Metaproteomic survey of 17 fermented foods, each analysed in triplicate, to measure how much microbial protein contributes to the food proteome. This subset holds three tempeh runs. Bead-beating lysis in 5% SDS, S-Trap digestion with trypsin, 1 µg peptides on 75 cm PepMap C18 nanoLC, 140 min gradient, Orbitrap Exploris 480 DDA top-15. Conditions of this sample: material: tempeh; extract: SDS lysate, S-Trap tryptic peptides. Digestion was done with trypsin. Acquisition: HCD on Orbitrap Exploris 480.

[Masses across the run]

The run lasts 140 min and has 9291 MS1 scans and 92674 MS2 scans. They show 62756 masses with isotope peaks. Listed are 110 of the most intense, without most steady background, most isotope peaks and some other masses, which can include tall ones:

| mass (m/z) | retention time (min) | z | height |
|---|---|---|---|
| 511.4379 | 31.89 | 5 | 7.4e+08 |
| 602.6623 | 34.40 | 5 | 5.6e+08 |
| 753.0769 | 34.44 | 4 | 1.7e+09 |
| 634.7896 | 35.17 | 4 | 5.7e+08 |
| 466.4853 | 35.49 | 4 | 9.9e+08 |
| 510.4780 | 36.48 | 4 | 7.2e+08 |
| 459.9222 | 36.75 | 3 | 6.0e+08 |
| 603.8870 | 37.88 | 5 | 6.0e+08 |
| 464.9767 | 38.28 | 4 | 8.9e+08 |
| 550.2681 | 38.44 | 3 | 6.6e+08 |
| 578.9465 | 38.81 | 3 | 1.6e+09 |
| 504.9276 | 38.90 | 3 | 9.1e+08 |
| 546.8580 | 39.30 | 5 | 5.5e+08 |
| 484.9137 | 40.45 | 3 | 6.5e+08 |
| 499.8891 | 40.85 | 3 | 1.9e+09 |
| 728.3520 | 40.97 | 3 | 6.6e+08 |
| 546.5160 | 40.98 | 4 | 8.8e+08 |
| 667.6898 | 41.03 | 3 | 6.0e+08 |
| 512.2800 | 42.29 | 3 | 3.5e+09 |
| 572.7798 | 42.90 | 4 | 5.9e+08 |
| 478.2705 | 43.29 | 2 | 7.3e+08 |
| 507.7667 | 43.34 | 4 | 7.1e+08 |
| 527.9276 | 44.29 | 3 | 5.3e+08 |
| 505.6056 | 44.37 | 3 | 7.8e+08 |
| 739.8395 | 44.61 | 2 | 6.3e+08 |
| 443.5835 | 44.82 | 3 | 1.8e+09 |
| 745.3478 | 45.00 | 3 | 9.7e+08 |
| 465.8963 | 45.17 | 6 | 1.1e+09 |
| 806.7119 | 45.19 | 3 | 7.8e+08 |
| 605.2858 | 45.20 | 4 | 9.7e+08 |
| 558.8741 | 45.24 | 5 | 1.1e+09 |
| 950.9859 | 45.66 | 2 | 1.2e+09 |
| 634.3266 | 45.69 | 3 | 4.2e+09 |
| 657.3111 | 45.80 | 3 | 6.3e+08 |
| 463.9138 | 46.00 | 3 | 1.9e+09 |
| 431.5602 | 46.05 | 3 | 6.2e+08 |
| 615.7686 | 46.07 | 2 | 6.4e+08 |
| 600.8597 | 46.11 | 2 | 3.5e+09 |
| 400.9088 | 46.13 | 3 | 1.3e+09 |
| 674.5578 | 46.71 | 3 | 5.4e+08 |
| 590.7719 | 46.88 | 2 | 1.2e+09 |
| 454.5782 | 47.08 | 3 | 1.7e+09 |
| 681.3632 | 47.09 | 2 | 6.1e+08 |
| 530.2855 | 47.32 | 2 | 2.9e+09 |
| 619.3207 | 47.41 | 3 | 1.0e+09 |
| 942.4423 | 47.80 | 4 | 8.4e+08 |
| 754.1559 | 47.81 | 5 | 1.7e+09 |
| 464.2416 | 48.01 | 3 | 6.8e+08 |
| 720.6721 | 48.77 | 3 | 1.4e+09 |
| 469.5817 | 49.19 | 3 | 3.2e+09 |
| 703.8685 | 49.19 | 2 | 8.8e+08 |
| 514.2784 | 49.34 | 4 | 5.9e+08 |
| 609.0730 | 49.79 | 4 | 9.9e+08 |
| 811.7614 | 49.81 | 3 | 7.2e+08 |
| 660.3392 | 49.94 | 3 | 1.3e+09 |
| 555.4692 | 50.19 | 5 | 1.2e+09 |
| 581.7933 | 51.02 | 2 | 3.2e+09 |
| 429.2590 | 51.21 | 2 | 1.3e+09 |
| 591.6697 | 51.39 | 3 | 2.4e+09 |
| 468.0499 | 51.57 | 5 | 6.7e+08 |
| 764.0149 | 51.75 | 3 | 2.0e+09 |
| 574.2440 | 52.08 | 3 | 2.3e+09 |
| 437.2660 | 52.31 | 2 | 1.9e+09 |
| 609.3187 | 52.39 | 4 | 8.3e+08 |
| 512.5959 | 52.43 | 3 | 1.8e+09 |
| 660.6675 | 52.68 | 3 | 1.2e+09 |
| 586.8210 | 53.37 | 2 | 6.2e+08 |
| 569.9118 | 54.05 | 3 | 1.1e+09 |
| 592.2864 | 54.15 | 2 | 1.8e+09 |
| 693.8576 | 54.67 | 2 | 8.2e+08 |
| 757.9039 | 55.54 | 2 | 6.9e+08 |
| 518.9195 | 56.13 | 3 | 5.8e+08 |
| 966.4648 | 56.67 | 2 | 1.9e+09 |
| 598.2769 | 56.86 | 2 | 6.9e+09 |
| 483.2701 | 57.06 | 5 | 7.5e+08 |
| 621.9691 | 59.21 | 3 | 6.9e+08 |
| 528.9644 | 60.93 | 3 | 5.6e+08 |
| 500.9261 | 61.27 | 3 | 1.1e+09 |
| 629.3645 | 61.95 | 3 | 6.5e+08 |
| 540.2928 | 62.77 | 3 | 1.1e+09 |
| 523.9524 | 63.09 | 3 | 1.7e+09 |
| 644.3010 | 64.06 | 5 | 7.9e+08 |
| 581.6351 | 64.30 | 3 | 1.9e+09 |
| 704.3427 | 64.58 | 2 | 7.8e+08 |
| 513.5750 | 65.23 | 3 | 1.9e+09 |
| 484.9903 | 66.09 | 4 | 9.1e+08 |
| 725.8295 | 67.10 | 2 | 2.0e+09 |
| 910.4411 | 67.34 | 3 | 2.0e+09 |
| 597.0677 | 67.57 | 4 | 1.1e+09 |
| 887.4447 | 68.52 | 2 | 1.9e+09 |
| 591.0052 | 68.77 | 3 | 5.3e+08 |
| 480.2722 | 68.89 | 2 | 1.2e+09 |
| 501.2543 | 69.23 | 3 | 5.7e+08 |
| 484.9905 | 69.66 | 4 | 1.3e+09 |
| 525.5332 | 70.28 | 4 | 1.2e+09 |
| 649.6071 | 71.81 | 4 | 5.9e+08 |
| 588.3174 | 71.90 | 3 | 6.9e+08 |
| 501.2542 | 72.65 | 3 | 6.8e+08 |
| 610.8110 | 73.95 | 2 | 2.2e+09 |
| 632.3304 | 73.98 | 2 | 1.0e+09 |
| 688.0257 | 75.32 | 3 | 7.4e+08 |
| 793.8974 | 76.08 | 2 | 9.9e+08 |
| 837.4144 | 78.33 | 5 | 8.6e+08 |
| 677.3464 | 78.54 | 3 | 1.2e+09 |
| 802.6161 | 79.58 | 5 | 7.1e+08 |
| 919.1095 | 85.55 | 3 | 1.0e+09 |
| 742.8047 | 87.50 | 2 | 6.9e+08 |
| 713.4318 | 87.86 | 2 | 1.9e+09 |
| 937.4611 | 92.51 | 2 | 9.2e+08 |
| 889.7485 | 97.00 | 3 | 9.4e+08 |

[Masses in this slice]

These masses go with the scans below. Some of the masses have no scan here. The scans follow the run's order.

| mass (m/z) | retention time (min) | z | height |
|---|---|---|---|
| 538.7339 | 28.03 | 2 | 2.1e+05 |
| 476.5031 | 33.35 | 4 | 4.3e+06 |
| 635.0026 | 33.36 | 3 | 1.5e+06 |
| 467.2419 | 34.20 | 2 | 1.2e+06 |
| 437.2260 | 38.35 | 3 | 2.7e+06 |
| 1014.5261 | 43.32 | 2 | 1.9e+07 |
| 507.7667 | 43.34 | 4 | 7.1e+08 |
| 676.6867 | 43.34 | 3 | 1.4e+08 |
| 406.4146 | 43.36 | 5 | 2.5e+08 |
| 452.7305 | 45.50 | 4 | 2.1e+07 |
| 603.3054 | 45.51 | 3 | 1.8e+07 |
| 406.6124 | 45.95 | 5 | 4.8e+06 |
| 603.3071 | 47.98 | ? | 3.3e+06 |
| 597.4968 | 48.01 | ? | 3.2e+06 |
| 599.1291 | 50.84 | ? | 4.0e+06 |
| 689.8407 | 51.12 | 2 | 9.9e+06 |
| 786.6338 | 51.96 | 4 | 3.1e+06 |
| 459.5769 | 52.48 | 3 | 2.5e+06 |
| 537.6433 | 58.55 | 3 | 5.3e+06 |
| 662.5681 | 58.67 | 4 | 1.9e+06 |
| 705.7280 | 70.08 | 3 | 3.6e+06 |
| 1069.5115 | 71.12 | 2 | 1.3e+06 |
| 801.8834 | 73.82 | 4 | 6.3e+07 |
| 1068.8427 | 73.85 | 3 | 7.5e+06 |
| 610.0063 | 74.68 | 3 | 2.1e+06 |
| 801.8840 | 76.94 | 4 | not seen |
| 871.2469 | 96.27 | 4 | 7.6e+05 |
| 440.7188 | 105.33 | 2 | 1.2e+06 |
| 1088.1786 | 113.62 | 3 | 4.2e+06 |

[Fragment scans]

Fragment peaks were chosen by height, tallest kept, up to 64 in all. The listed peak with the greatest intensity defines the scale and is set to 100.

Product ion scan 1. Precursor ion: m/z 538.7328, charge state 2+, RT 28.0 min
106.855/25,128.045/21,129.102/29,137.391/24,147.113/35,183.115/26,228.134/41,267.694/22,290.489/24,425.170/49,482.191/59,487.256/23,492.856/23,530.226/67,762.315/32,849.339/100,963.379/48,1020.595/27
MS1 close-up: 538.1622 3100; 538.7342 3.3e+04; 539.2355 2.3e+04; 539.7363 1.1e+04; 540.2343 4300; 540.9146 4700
Assignments:
147.11	y1
762.32	y6
849.34	y7
425.17	y7^2+
963.38	y8
482.19	y8^2+
228.13	b2
129.10	y1-18
530.23	precursor-17^2+
ID: LNSC[Carbamidomethyl]HSAC[Carbamidomethyl]K - high, 99%

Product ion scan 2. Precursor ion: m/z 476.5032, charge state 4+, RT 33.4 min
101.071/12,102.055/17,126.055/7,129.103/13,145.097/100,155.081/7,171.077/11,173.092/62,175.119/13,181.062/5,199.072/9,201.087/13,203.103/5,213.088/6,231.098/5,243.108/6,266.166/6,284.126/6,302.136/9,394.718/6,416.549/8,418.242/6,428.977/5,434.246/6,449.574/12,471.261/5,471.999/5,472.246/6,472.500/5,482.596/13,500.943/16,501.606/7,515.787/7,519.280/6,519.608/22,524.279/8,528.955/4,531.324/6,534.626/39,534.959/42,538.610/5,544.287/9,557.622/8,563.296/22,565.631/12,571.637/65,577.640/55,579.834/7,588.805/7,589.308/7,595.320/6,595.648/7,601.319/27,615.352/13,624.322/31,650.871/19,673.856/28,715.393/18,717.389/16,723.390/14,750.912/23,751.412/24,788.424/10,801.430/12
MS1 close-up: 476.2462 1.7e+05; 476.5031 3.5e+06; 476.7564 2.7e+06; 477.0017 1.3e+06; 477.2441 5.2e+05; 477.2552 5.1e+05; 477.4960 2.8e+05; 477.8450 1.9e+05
Assignments:
175.12	y1
418.24	y3
531.32	y4
266.17	y4^2+
717.39	y6
788.42	y7
394.72	y7^2+
515.79	y9^2+
579.83	y10^2+
615.35	y11^2+
650.87	y12^2+
434.25	y12^3+
715.39	y13^2+
750.91	y14^2+
500.94	y14^3+
801.43	y15^2+
534.63	y15^3+
577.64	y16^3+
601.32	y17^3+
173.09	b2
302.14	b3
155.08	b2-18
284.13	b3-18
145.10	a2
472.00	precursor-18^4+
472.25	precursor-17^4+
201.09	int(AE)
203.10	int(ET-28)
213.09	int(ET-18)
231.10	int(ET)
102.06	E immonium
472.50	precursor-17^4+ M+1
534.96	y15^3+ M+1
751.41	y14^2+ M+1
ID: TAETAEAAKNKAGEIKDR - high, 99%

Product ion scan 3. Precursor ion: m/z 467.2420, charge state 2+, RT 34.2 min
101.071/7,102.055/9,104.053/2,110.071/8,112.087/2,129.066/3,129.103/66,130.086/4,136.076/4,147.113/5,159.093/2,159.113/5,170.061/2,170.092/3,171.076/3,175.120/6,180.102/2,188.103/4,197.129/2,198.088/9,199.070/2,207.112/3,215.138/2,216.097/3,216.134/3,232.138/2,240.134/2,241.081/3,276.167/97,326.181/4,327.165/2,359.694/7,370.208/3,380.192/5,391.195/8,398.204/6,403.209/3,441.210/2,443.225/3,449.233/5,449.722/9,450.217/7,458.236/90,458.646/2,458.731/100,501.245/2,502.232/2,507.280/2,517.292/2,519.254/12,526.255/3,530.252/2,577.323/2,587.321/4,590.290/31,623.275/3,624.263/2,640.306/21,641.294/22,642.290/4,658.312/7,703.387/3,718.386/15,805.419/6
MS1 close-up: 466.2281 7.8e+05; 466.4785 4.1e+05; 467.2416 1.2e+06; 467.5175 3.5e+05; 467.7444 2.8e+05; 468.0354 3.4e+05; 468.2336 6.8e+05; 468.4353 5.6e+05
Assignments:
175.12	y1
276.17	y2
391.20	y3
519.25	y4
590.29	y5
718.39	y6
359.69	y6^2+
805.42	y7
403.21	y7^2+
216.10	b2
658.31	b6
380.19	b7^2+
501.25	y4-18
502.23	y4-17
198.09	b2-18
199.07	b2-17
326.18	b3-18
327.17	b3-17
398.20	b4-17
526.26	b5-17
640.31	b6-18
641.29	b6-17
101.07	a1
188.10	a2
458.24	precursor-18^2+
458.73	precursor-17^2+
216.13	int(SK)
443.23	int(KAQD)
112.09	R-17 immonium
ID: QSKAQDTR - high, 99%

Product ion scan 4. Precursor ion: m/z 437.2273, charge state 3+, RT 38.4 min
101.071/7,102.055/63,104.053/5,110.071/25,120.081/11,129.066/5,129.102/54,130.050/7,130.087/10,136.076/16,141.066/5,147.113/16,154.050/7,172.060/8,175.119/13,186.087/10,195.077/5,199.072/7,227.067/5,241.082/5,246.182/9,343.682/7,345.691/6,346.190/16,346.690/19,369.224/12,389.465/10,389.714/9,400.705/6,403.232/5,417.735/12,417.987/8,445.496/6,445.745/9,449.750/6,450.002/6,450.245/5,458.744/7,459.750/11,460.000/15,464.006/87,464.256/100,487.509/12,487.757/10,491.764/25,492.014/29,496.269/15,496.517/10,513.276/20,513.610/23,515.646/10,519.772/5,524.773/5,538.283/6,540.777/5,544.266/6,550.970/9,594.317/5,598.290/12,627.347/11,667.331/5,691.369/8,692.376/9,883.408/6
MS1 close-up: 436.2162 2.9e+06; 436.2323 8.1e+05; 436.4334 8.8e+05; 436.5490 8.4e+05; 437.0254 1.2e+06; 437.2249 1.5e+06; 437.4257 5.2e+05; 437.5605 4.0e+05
Assignments:
147.11	y1
246.18	y2
538.28	y4
667.33	y5
883.41	y7
186.09	b2
129.10	y1-18
130.09	y1-17
102.06	E immonium
136.08	Y immonium
ID: ANKISEEEYVK - fairly high, 90%

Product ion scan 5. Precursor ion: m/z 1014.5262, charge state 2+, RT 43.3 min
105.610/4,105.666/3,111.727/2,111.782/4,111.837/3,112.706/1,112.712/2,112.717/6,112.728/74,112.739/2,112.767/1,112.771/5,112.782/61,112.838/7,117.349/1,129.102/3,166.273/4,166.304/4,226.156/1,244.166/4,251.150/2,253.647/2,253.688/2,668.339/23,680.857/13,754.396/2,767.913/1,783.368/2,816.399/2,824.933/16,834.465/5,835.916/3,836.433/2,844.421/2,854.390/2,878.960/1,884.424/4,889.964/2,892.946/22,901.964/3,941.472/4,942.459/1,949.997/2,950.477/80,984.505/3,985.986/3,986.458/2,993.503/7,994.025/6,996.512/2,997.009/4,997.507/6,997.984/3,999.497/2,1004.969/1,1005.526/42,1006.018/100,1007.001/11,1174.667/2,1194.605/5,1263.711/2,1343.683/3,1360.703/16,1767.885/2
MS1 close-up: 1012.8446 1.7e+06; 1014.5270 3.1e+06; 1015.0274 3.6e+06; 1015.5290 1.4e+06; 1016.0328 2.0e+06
Assignments:
244.17	y2
668.34	y5
783.37	y6
854.39	y7
1194.61	y10
767.91	y13^2+
824.93	y14^2+
251.15	b2
834.47	b7
1174.67	b10
1360.70	b12
680.86	b12^2+
754.40	b13^2+
835.92	b14^2+
892.95	b15^2+
941.47	b16^2+
129.10	y1-18
226.16	y2-18
1343.68	b12-17
1767.89	b15-17
884.42	b15-17^2+
1005.53	precursor-18^2+
1006.02	precursor-17^2+
ID: LHENIARPSRADFYNPK - high, 99%

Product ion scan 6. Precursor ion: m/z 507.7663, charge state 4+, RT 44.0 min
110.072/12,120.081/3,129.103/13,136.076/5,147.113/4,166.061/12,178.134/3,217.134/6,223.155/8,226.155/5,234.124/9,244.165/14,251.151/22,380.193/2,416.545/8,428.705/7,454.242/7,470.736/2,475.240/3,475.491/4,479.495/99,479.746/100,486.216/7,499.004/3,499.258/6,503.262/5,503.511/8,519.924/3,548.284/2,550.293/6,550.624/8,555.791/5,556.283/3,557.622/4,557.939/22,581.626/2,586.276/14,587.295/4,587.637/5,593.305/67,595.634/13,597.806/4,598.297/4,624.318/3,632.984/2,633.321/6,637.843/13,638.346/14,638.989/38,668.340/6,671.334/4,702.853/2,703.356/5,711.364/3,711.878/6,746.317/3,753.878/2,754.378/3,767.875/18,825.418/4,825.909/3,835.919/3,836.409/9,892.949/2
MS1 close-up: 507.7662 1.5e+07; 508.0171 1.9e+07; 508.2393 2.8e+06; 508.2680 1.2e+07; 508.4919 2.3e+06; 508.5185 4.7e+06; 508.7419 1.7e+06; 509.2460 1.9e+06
Same neutral mass as scan 5, in a different charge state. Shared peaks include that scan's b2, b14^2+, b15^2+, y2 and y5.
Assignments:
147.11	y1
244.17	y2
668.34	y5
597.81	y10^2+
711.36	y12^2+
550.29	y14^3+
593.31	y15^3+
638.99	y16^3+
479.50	y16^4+
251.15	b2
380.19	b3
454.24	b12^3+
754.38	b13^2+
503.26	b13^3+
835.92	b14^2+
557.62	b14^3+
892.95	b15^2+
595.63	b15^3+
129.10	y1-18
226.16	y2-18
836.41	y7-18
702.85	y12-17^2+
223.16	a2
503.51	precursor-17^4+
110.07	H immonium
120.08	F immonium
136.08	Y immonium
479.75	y16^4+ M+1
550.62	y14^3+ M+1
ID: LHENIARPSRADFYNPK - high, 99%

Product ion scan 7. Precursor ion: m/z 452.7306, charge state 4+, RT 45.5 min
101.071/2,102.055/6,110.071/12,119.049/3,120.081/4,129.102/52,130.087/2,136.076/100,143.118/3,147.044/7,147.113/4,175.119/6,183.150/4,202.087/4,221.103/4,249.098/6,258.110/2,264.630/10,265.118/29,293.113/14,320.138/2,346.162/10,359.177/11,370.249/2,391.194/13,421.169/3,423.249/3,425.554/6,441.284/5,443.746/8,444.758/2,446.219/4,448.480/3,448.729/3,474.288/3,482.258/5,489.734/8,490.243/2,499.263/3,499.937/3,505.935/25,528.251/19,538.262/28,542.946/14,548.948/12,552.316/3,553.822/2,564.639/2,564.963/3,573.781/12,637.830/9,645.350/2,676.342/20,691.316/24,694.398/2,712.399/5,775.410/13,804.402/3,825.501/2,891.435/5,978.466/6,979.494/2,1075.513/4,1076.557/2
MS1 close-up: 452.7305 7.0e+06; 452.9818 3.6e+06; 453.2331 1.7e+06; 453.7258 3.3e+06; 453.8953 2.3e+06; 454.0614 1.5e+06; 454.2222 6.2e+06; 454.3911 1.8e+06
Assignments:
175.12	y1
391.19	y3
528.25	y4
264.63	y4^2+
691.32	y5
346.16	y5^2+
804.40	y6
891.44	y7
446.22	y7^2+
978.47	y8
489.73	y8^2+
1075.51	y9
538.26	y9^2+
359.18	y9^3+
573.78	y10^2+
637.83	y11^2+
425.55	y11^3+
482.26	y13^3+
505.94	y14^3+
548.95	y15^3+
293.11	b2
421.17	b4
265.12	a2
258.11	int(EAG)
102.06	E immonium
110.07	H immonium
136.08	Y immonium
ID: YEAGIKAPSSIYHSER - high, 99%

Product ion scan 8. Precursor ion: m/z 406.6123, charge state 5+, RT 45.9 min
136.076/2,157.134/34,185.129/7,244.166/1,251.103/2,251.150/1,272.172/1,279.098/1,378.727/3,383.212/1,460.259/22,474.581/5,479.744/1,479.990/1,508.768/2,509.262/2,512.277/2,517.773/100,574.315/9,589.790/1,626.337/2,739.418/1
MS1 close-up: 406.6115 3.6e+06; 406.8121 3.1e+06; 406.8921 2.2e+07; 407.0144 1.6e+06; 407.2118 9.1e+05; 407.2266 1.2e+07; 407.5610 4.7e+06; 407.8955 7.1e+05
Assignments:
244.17	y2
474.58	y12^3+
512.28	y13^3+
251.15	b2
136.08	Y immonium
ID: LHEN[Deamidated]IARPSRADFYNPK - very low, 15%; alternatively LHENIARPSRADFYN[Deamidated]PK - very low, 10%; alternatively LHENIARPSRADFYNPK isolated at M+1 - very low, 5%; alternatively anything else - medium, 70%

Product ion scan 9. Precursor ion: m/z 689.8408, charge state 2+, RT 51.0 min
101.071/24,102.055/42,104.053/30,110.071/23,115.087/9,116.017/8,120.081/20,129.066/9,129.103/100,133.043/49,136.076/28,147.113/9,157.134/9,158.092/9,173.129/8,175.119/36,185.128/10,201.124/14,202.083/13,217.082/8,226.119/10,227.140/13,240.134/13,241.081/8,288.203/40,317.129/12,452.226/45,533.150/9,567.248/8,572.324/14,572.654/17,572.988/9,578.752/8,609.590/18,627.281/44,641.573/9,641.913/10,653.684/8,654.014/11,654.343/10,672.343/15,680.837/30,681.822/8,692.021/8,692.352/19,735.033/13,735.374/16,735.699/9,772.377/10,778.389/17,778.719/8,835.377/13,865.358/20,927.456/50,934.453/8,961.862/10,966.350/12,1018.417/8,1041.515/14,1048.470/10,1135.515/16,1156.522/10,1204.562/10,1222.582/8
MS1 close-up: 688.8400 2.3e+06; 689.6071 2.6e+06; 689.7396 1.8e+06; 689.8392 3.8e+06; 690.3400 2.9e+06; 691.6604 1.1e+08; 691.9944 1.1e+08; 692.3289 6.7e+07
Assignments:
175.12	y1
452.23	y3
567.25	y4
227.14	b2
927.46	b8
1204.56	b10
158.09	y1-17
835.38	y6-17
1135.52	y9-17
680.84	precursor-18^2+
102.06	E immonium
136.08	Y immonium
ID: [Acetyl]-ALSNVREDNYR - high, 99%

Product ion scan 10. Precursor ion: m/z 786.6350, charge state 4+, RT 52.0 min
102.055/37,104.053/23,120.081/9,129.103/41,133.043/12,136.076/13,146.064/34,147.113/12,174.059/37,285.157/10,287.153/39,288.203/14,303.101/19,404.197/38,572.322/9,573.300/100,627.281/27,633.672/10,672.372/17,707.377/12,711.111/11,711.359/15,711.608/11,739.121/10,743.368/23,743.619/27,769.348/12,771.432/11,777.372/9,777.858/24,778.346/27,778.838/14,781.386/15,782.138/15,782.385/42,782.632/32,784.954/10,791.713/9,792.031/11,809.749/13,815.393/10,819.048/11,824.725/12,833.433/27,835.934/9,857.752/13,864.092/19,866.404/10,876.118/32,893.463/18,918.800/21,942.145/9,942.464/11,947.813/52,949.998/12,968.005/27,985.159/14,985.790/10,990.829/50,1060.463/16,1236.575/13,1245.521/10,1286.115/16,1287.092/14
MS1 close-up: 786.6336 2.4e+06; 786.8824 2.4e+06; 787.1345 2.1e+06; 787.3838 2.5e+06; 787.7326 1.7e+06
Assignments:
147.11	y1
573.30	y7
287.15	y7^2+
672.37	y8
771.43	y9
707.38	y15^2+
835.93	y17^2+
893.46	y18^2+
950.00	y19^2+
633.67	y19^3+
809.75	y23^3+
833.43	y24^3+
876.12	y25^3+
918.80	y26^3+
947.81	y27^3+
711.11	y27^4+
990.83	y28^3+
743.37	y28^4+
174.06	b1
303.10	b2
1245.52	b10
1236.58	b21^2+
824.73	b21^3+
1286.12	b22^2+
857.75	b22^3+
129.10	y1-18
146.06	a1
782.14	precursor-18^4+
782.39	precursor-17^4+
102.06	E immonium
104.05	M immonium
711.36	y27^4+ M+1
711.61	y27^4+ M+2
743.62	y28^4+ M+1
782.63	precursor-17^4+ M+1
ID: [Acetyl]-MESQQANREELDEKARQGETVVPGGTGGK - high, 99%

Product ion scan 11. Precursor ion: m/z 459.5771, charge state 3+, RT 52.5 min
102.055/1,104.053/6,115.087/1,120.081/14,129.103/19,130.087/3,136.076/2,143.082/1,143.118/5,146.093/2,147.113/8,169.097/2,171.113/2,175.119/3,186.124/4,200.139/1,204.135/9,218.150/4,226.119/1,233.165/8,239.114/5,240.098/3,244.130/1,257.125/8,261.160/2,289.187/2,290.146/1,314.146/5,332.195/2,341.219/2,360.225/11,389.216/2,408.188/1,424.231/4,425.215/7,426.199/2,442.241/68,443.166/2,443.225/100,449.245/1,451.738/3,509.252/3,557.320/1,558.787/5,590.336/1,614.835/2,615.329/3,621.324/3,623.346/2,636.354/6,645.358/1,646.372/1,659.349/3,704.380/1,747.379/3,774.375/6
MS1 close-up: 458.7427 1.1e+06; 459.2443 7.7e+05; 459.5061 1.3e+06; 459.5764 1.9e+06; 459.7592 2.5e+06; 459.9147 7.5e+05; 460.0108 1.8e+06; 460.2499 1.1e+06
Assignments:
175.12	y1
290.15	y2
389.22	y3
659.35	y6
774.38	y7
451.74	y8^2+
509.25	y9^2+
558.79	y10^2+
615.33	y11^2+
261.16	b2
360.23	b3
443.23	y8-17^2+
233.17	a2
244.13	int(DK)
120.08	F immonium
ID: FLVDKDGNVVDR - high, 99%
Probable second peptide in the scan: KYTEVKPALTNMVAAAK, charge 4, m/z 459.51; its peaks: y1 147.11, y2 218.15, y3 289.19, y6 590.34, b5 621.32, y7 704.38

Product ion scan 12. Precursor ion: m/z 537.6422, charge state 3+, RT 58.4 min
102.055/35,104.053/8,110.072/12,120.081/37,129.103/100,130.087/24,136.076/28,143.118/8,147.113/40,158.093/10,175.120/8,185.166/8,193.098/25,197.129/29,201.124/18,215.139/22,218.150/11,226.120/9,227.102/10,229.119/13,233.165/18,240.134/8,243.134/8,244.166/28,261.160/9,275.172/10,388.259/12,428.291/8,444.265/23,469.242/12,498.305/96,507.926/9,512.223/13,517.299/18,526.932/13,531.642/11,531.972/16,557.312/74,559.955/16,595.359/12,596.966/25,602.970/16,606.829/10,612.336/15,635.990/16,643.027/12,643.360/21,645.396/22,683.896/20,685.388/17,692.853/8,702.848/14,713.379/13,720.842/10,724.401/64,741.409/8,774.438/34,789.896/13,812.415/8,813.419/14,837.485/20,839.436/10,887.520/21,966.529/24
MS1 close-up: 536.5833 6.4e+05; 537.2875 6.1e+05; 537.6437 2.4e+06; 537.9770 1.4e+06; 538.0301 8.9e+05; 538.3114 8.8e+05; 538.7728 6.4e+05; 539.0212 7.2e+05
Assignments:
147.11	y1
218.15	y2
275.17	y3
388.26	y4
517.30	y5
645.40	y6
774.44	y7
887.52	y8
444.27	y8^2+
557.31	y10^2+
498.31	b4
595.36	b5
724.40	b6
837.49	b7
966.53	b8
612.34	b10^2+
129.10	y1-18
130.09	y1-17
201.12	y2-17
531.64	precursor-18^3+
531.97	precursor-17^3+
215.14	int(EL-28)
227.10	int(PE)
229.12	int(ID)
243.13	int(EL)
102.06	E immonium
ID: LRIDPELEKEIGAK - high, 99%

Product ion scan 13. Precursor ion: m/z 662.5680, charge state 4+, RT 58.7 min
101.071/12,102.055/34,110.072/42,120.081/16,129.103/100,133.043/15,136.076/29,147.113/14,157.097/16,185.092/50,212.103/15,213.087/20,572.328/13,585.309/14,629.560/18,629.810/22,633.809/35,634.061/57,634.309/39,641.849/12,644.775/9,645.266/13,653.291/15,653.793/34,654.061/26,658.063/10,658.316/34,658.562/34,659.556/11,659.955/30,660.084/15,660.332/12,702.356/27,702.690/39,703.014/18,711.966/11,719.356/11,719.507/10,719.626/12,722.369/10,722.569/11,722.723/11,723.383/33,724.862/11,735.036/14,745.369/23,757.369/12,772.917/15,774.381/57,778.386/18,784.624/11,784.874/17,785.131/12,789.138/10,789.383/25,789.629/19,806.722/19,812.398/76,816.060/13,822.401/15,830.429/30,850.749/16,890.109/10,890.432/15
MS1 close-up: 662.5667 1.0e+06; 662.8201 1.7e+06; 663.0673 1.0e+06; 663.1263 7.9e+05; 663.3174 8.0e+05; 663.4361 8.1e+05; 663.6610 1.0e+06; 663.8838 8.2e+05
Assignments:
147.11	y1
585.31	y10^2+
641.85	y11^2+
723.38	y12^2+
772.92	y13^2+
830.43	y14^2+
213.09	b2
129.10	y1-18
185.09	a2
658.06	precursor-17^4+
102.06	E immonium
110.07	H immonium
120.08	F immonium
136.08	Y immonium
658.32	precursor-17^4+ M+1
658.56	precursor-17^4+ M+2
ID: DPNSESRSNDVYLPRDEAFGHLK isolated at M+1 - very low, 35%; alternatively DPNSESRSN[Deamidated]DVYLPRDEAFGHLK - very low, 25%; alternatively DPN[Deamidated]SESRSNDVYLPRDEAFGHLK - very low, 25%; alternatively anything else - very low, 15%

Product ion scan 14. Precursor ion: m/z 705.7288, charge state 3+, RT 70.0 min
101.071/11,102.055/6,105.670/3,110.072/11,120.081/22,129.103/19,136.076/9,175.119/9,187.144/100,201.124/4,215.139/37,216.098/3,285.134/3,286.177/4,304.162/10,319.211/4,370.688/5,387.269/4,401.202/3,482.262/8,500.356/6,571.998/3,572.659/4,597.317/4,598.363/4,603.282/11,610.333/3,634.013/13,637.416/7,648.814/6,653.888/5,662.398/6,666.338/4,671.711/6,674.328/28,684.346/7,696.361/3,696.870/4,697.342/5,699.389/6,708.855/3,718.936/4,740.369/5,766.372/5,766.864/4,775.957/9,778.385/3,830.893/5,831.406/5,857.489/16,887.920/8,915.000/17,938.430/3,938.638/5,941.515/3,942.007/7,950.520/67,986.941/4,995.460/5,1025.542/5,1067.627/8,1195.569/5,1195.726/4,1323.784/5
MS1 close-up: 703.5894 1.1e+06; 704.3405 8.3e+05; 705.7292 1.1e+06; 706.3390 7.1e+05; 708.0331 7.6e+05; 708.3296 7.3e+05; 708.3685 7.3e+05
Assignments:
175.12	y1
387.27	y3
500.36	y4
637.42	y5
319.21	y5^2+
1067.63	y9
1195.73	y10
598.36	y10^2+
1323.78	y11
662.40	y11^2+
718.94	y12^2+
775.96	y13^2+
857.49	y14^2+
915.00	y15^2+
610.33	y15^3+
950.52	y16^2+
634.01	y16^3+
671.71	y17^3+
215.14	b2
286.18	b3
401.20	b4
653.89	y11-17^2+
941.52	y16-18^2+
942.01	y16-17^2+
674.33	b12-17^2+
187.14	a2
699.39	precursor-18^3+
101.07	Q immonium
102.06	E immonium
110.07	H immonium
136.08	Y immonium
ID: TLADYNIQKESTLHLVLR isolated at M+1 - fairly high, 90%

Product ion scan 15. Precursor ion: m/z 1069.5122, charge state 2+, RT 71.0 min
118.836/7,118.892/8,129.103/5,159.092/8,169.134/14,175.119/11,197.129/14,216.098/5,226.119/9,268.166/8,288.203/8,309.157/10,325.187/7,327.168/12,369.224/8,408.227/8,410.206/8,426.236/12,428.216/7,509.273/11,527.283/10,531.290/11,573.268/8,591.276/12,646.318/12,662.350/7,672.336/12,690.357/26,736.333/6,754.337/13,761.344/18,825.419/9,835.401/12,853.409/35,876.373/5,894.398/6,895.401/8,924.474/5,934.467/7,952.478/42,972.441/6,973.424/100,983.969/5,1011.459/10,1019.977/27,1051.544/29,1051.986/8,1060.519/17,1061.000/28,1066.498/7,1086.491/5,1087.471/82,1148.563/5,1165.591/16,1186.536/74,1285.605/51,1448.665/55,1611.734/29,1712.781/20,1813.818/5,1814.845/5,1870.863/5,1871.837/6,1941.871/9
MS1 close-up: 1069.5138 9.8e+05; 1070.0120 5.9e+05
Assignments:
175.12	y1
288.20	y2
531.29	y4
646.32	y5
761.34	y6
876.37	y7
973.42	y8
1087.47	y9
1186.54	y10
1285.61	y11
1448.67	y12
1611.73	y13
1712.78	y14
1813.82	y15
1870.86	y16
1941.87	y17
1019.98	y18^2+
197.13	b2
268.17	b3
325.19	b4
426.24	b5
527.28	b6
853.41	b8
952.48	b9
1051.54	b10
1165.59	b11
1011.46	y18-17^2+
408.23	b5-18
509.27	b6-18
672.34	b7-18
835.40	b8-18
934.47	b9-18
1148.56	b11-17
169.13	a2
825.42	a8
1061.00	precursor-17^2+
226.12	int(PAG)
327.17	int(PAGT)
428.22	int(PAGTT)
591.28	int(PAGTTY)
ID: VPAGTTYYVVNPDN[Deamidated]DENLR - high, 99%

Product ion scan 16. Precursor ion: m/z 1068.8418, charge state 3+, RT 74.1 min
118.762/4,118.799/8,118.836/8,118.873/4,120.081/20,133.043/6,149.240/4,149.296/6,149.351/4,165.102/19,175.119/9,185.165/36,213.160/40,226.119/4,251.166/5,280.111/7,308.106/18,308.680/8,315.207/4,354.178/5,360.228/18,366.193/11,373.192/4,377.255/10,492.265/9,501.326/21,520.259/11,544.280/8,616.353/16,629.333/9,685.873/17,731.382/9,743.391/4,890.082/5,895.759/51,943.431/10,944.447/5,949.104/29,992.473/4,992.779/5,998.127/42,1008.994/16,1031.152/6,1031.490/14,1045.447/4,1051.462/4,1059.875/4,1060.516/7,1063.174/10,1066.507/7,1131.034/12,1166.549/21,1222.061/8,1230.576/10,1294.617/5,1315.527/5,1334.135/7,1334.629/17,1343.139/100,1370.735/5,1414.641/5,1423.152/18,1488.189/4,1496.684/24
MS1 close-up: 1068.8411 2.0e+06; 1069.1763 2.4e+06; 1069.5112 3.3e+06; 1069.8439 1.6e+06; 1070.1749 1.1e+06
Assignments:
175.12	y1
501.33	y4
251.17	y4^2+
616.35	y5
308.68	y5^2+
731.38	y6
366.19	y6^2+
544.28	y9^2+
629.33	y11^2+
1370.74	y12
685.87	y12^2+
743.39	y13^2+
1008.99	y17^2+
1066.51	y18^2+
1131.03	y19^2+
1166.55	y20^2+
1230.58	y21^2+
1294.62	y22^2+
1343.14	y23^2+
1423.15	y24^2+
949.10	y24^3+
1496.68	y25^2+
998.13	y25^3+
1031.15	y26^3+
213.16	b2
360.23	b3
520.26	b4
1222.06	y21-17^2+
1334.14	y23-18^2+
1334.63	y23-17^2+
1414.64	y24-17^2+
185.17	a2
492.27	a4
1063.17	precursor-17^3+
226.12	int(PQ)
280.11	int(FC[Carbamidomethyl]-28)
308.11	int(FC[Carbamidomethyl])
354.18	int(PQQ)
120.08	F immonium
133.04	C(cam) immonium
1031.49	y26^3+ M+1
ID: LVFC[Carbamidomethyl]PQQAEDNKC[Carbamidomethyl]EDIGIQIDDDGIRR - high, 99%

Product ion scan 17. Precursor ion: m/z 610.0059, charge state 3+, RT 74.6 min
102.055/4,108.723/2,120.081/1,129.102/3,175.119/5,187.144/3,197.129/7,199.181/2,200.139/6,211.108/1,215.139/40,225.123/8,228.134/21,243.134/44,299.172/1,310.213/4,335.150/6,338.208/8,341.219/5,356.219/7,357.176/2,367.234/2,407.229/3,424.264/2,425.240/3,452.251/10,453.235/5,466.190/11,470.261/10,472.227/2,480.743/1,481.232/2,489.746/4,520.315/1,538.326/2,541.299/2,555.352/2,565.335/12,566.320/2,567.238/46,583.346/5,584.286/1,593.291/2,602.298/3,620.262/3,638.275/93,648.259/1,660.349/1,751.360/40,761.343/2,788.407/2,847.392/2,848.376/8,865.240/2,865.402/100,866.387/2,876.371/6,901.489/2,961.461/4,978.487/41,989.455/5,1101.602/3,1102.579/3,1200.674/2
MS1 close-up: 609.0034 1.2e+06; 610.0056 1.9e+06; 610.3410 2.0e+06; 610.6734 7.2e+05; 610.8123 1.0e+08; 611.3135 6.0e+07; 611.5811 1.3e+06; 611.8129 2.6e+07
Assignments:
660.35	y6
788.41	y7
901.49	y8
1101.60	y10
1200.67	y11
215.14	b2
129.10	y1-18
200.14	y2-18
197.13	b2-18
187.14	a2
102.06	E immonium
ID: LTNAEVVSLLQYHAAAK - fairly high, 90%
Probable second peptide in the scan: ELINLATMC[Carbamidomethyl]R, charge 2, m/z 610.81; its peaks: y1 175.12, b2 243.13, y2 335.15, b3 356.22, y3 466.19, b4 470.26, y4 567.24, b5 583.35, y5 638.28, y6 751.36, y7 865.40, y8 978.49

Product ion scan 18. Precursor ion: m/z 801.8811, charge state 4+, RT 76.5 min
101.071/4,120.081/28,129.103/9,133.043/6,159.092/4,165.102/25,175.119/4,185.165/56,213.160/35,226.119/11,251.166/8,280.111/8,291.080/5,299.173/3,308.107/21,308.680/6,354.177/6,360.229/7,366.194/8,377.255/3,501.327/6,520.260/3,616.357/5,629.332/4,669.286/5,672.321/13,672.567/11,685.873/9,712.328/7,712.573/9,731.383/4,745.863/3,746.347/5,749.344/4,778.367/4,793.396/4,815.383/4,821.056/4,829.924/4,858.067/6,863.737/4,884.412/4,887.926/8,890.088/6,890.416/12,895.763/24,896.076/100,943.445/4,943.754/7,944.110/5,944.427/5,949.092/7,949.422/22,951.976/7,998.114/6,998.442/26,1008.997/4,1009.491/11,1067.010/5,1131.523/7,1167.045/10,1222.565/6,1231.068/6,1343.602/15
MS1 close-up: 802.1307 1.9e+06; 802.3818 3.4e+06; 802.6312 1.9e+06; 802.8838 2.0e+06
Same neutral mass as scan 16, in a different charge state, but 2 min later. Shared peaks include that scan's y5^2+, y6, y6^2+, y11^2+, y12^2+, y17^2+, y24^3+ and y25^3+.
Assignments:
175.12	y1
501.33	y4
251.17	y4^2+
616.36	y5
308.68	y5^2+
731.38	y6
366.19	y6^2+
629.33	y11^2+
685.87	y12^2+
887.93	y15^2+
951.98	y16^2+
1009.00	y17^2+
895.76	y23^3+
949.09	y24^3+
998.11	y25^3+
213.16	b2
360.23	b3
520.26	b4
1343.60	b23-18^2+
185.17	a2
299.17	int(GIQ)
354.18	int(PQQ)
669.29	int(PQQAED)
101.07	Q immonium
120.08	F immonium
133.04	C(cam) immonium
ID: LVFC[Carbamidomethyl]PQQAEDNKC[Carbamidomethyl]EDIGIQIDDDGIRR - fairly high, 90%

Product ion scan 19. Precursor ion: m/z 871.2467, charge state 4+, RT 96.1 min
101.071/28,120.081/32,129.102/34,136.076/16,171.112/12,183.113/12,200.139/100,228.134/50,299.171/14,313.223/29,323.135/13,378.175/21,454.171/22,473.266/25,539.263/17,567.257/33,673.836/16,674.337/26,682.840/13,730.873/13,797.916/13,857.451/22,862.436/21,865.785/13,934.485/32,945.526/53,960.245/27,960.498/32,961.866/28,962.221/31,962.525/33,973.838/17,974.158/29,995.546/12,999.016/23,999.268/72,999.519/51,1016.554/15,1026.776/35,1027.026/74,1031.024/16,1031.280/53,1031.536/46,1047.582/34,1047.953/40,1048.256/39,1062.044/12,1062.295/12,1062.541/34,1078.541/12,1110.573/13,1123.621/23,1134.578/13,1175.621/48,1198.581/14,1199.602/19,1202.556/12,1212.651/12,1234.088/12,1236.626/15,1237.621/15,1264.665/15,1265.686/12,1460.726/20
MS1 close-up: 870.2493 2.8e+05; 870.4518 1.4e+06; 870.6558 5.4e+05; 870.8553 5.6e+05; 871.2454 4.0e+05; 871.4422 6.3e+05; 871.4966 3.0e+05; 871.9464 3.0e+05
Assignments:
945.53	y9
473.27	y9^2+
1016.55	y10
1264.67	y12
1123.62	y22^2+
961.87	y28^3+
1047.58	y31^3+
171.11	b2
228.13	b3
129.10	y1-18
999.52	y10-17
200.14	a3
120.08	F immonium
ID: IGGIGTVPVGRVETGVLKPGMVVTFAPTGLTTEVK isolated at M+1 - low, 60%; alternatively anything else - low, 40%

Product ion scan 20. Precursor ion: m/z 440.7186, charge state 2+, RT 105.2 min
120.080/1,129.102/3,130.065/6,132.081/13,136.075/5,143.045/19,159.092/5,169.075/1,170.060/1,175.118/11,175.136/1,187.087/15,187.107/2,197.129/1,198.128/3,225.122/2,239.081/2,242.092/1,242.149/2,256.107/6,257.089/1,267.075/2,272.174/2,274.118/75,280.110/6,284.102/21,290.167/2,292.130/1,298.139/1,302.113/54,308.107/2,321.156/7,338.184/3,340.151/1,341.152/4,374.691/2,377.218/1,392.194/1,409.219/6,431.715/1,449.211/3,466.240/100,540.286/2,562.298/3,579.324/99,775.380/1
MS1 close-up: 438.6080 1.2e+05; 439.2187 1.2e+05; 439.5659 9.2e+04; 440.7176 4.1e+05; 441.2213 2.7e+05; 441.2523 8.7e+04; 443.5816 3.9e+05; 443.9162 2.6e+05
Assignments:
175.12	y1
338.18	y2
409.22	y3
466.24	y4
579.32	y5
290.17	y5^2+
302.11	b2
321.16	y2-17
392.19	y3-17
449.21	y4-17
562.30	y5-17
374.69	y6-17^2+
284.10	b2-18
274.12	a2
431.72	precursor-18^2+
242.15	int(IGA)
292.13	int(GAY)
136.08	Y immonium
159.09	W immonium
ID: DWIGAYR - high, 99%

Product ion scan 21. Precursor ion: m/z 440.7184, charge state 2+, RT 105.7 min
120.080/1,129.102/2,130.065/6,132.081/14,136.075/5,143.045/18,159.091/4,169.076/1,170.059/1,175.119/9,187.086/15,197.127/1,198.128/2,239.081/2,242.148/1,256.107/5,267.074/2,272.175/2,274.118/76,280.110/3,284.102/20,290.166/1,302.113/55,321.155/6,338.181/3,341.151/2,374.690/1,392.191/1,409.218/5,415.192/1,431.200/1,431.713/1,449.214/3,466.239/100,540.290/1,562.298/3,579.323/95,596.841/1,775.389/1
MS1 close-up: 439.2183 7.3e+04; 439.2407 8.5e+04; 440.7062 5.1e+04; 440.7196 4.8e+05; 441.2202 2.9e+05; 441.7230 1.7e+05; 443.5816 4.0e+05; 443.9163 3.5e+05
Same precursor as scan 20 and at about the same time. Shared peaks include that scan's b2, y1, y2, y3, y4, y5 and y5^2+.
Assignments:
175.12	y1
338.18	y2
409.22	y3
466.24	y4
579.32	y5
290.17	y5^2+
302.11	b2
415.19	b3
321.16	y2-17
392.19	y3-17
449.21	y4-17
562.30	y5-17
374.69	y6-17^2+
284.10	b2-18
274.12	a2
431.71	precursor-18^2+
242.15	int(IGA)
136.08	Y immonium
159.09	W immonium
ID: DWIGAYR - fairly high, 90%

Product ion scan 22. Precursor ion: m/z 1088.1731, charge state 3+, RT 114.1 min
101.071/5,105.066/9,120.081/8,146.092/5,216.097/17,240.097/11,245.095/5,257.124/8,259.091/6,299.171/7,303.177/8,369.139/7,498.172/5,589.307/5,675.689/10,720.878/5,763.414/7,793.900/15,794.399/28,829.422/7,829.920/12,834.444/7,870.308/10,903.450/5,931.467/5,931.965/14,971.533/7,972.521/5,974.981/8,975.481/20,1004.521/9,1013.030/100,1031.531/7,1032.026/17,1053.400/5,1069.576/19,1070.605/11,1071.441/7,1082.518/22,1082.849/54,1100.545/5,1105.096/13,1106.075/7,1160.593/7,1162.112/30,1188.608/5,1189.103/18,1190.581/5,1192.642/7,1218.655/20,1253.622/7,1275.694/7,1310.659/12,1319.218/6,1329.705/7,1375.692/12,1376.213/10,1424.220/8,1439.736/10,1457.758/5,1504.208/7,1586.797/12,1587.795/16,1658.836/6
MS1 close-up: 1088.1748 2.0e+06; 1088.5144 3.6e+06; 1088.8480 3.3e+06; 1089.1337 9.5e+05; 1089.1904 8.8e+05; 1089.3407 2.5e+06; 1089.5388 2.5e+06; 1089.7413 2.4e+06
Assignments:
303.18	y2
763.41	y6
834.44	y7
1100.55	y9
1586.80	y13
793.90	y13^2+
829.42	y14^2+
931.47	y16^2+
974.98	y17^2+
1031.53	y18^2+
1188.61	y22^2+
257.12	b2
240.10	b2-17
369.14	b3-17
870.31	b7-17
101.07	a1
1082.52	precursor-17^3+
120.08	F immonium
794.40	y13^2+ M+1
829.92	y14^2+ M+1
1082.85	precursor-17^3+ M+1
1587.80	y13 M+1
ID: QQEEENEGGSILSGFAPEFLEHAFVVDRQ - fairly high, 90%

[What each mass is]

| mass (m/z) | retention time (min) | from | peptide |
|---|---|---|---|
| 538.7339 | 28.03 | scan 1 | LNSC[Carbamidomethyl]HSAC[Carbamidomethyl]K |
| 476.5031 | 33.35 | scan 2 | TAETAEAAKNKAGEIKDR |
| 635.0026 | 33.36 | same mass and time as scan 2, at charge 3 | TAETAEAAKNKAGEIKDR |
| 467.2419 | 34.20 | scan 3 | QSKAQDTR |
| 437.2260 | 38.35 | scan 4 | ANKISEEEYVK |
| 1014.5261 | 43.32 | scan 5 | LHENIARPSRADFYNPK |
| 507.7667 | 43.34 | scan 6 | LHENIARPSRADFYNPK |
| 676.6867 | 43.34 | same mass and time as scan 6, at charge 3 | LHENIARPSRADFYNPK |
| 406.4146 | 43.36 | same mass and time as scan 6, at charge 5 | LHENIARPSRADFYNPK |
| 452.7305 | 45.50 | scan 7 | YEAGIKAPSSIYHSER |
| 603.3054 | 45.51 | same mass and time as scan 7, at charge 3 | YEAGIKAPSSIYHSER |
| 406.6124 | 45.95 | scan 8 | LHEN[Deamidated]IARPSRADFYNPK (only a guess) |
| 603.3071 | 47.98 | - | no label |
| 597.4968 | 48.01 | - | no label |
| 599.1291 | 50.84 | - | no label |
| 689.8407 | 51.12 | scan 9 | [Acetyl]-ALSNVREDNYR |
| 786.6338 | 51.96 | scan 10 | [Acetyl]-MESQQANREELDEKARQGETVVPGGTGGK |
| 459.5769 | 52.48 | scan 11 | FLVDKDGNVVDR |
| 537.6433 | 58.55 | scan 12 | LRIDPELEKEIGAK |
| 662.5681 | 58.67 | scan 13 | DPNSESRSNDVYLPRDEAFGHLK isolated at M+1 (modification uncertain) |
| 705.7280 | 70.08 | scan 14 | TLADYNIQKESTLHLVLR isolated at M+1 |
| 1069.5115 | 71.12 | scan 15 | VPAGTTYYVVNPDN[Deamidated]DENLR |
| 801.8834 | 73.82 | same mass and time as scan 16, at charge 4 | LVFC[Carbamidomethyl]PQQAEDNKC[Carbamidomethyl]EDIGIQIDDDGIRR |
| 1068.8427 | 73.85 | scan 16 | LVFC[Carbamidomethyl]PQQAEDNKC[Carbamidomethyl]EDIGIQIDDDGIRR |
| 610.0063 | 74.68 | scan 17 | LTNAEVVSLLQYHAAAK |
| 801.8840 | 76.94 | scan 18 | LVFC[Carbamidomethyl]PQQAEDNKC[Carbamidomethyl]EDIGIQIDDDGIRR |
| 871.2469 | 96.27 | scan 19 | IGGIGTVPVGRVETGVLKPGMVVTFAPTGLTTEVK isolated at M+1 (uncertain) |
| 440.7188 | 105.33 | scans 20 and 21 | DWIGAYR |
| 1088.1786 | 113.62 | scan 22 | QQEEENEGGSILSGFAPEFLEHAFVVDRQ |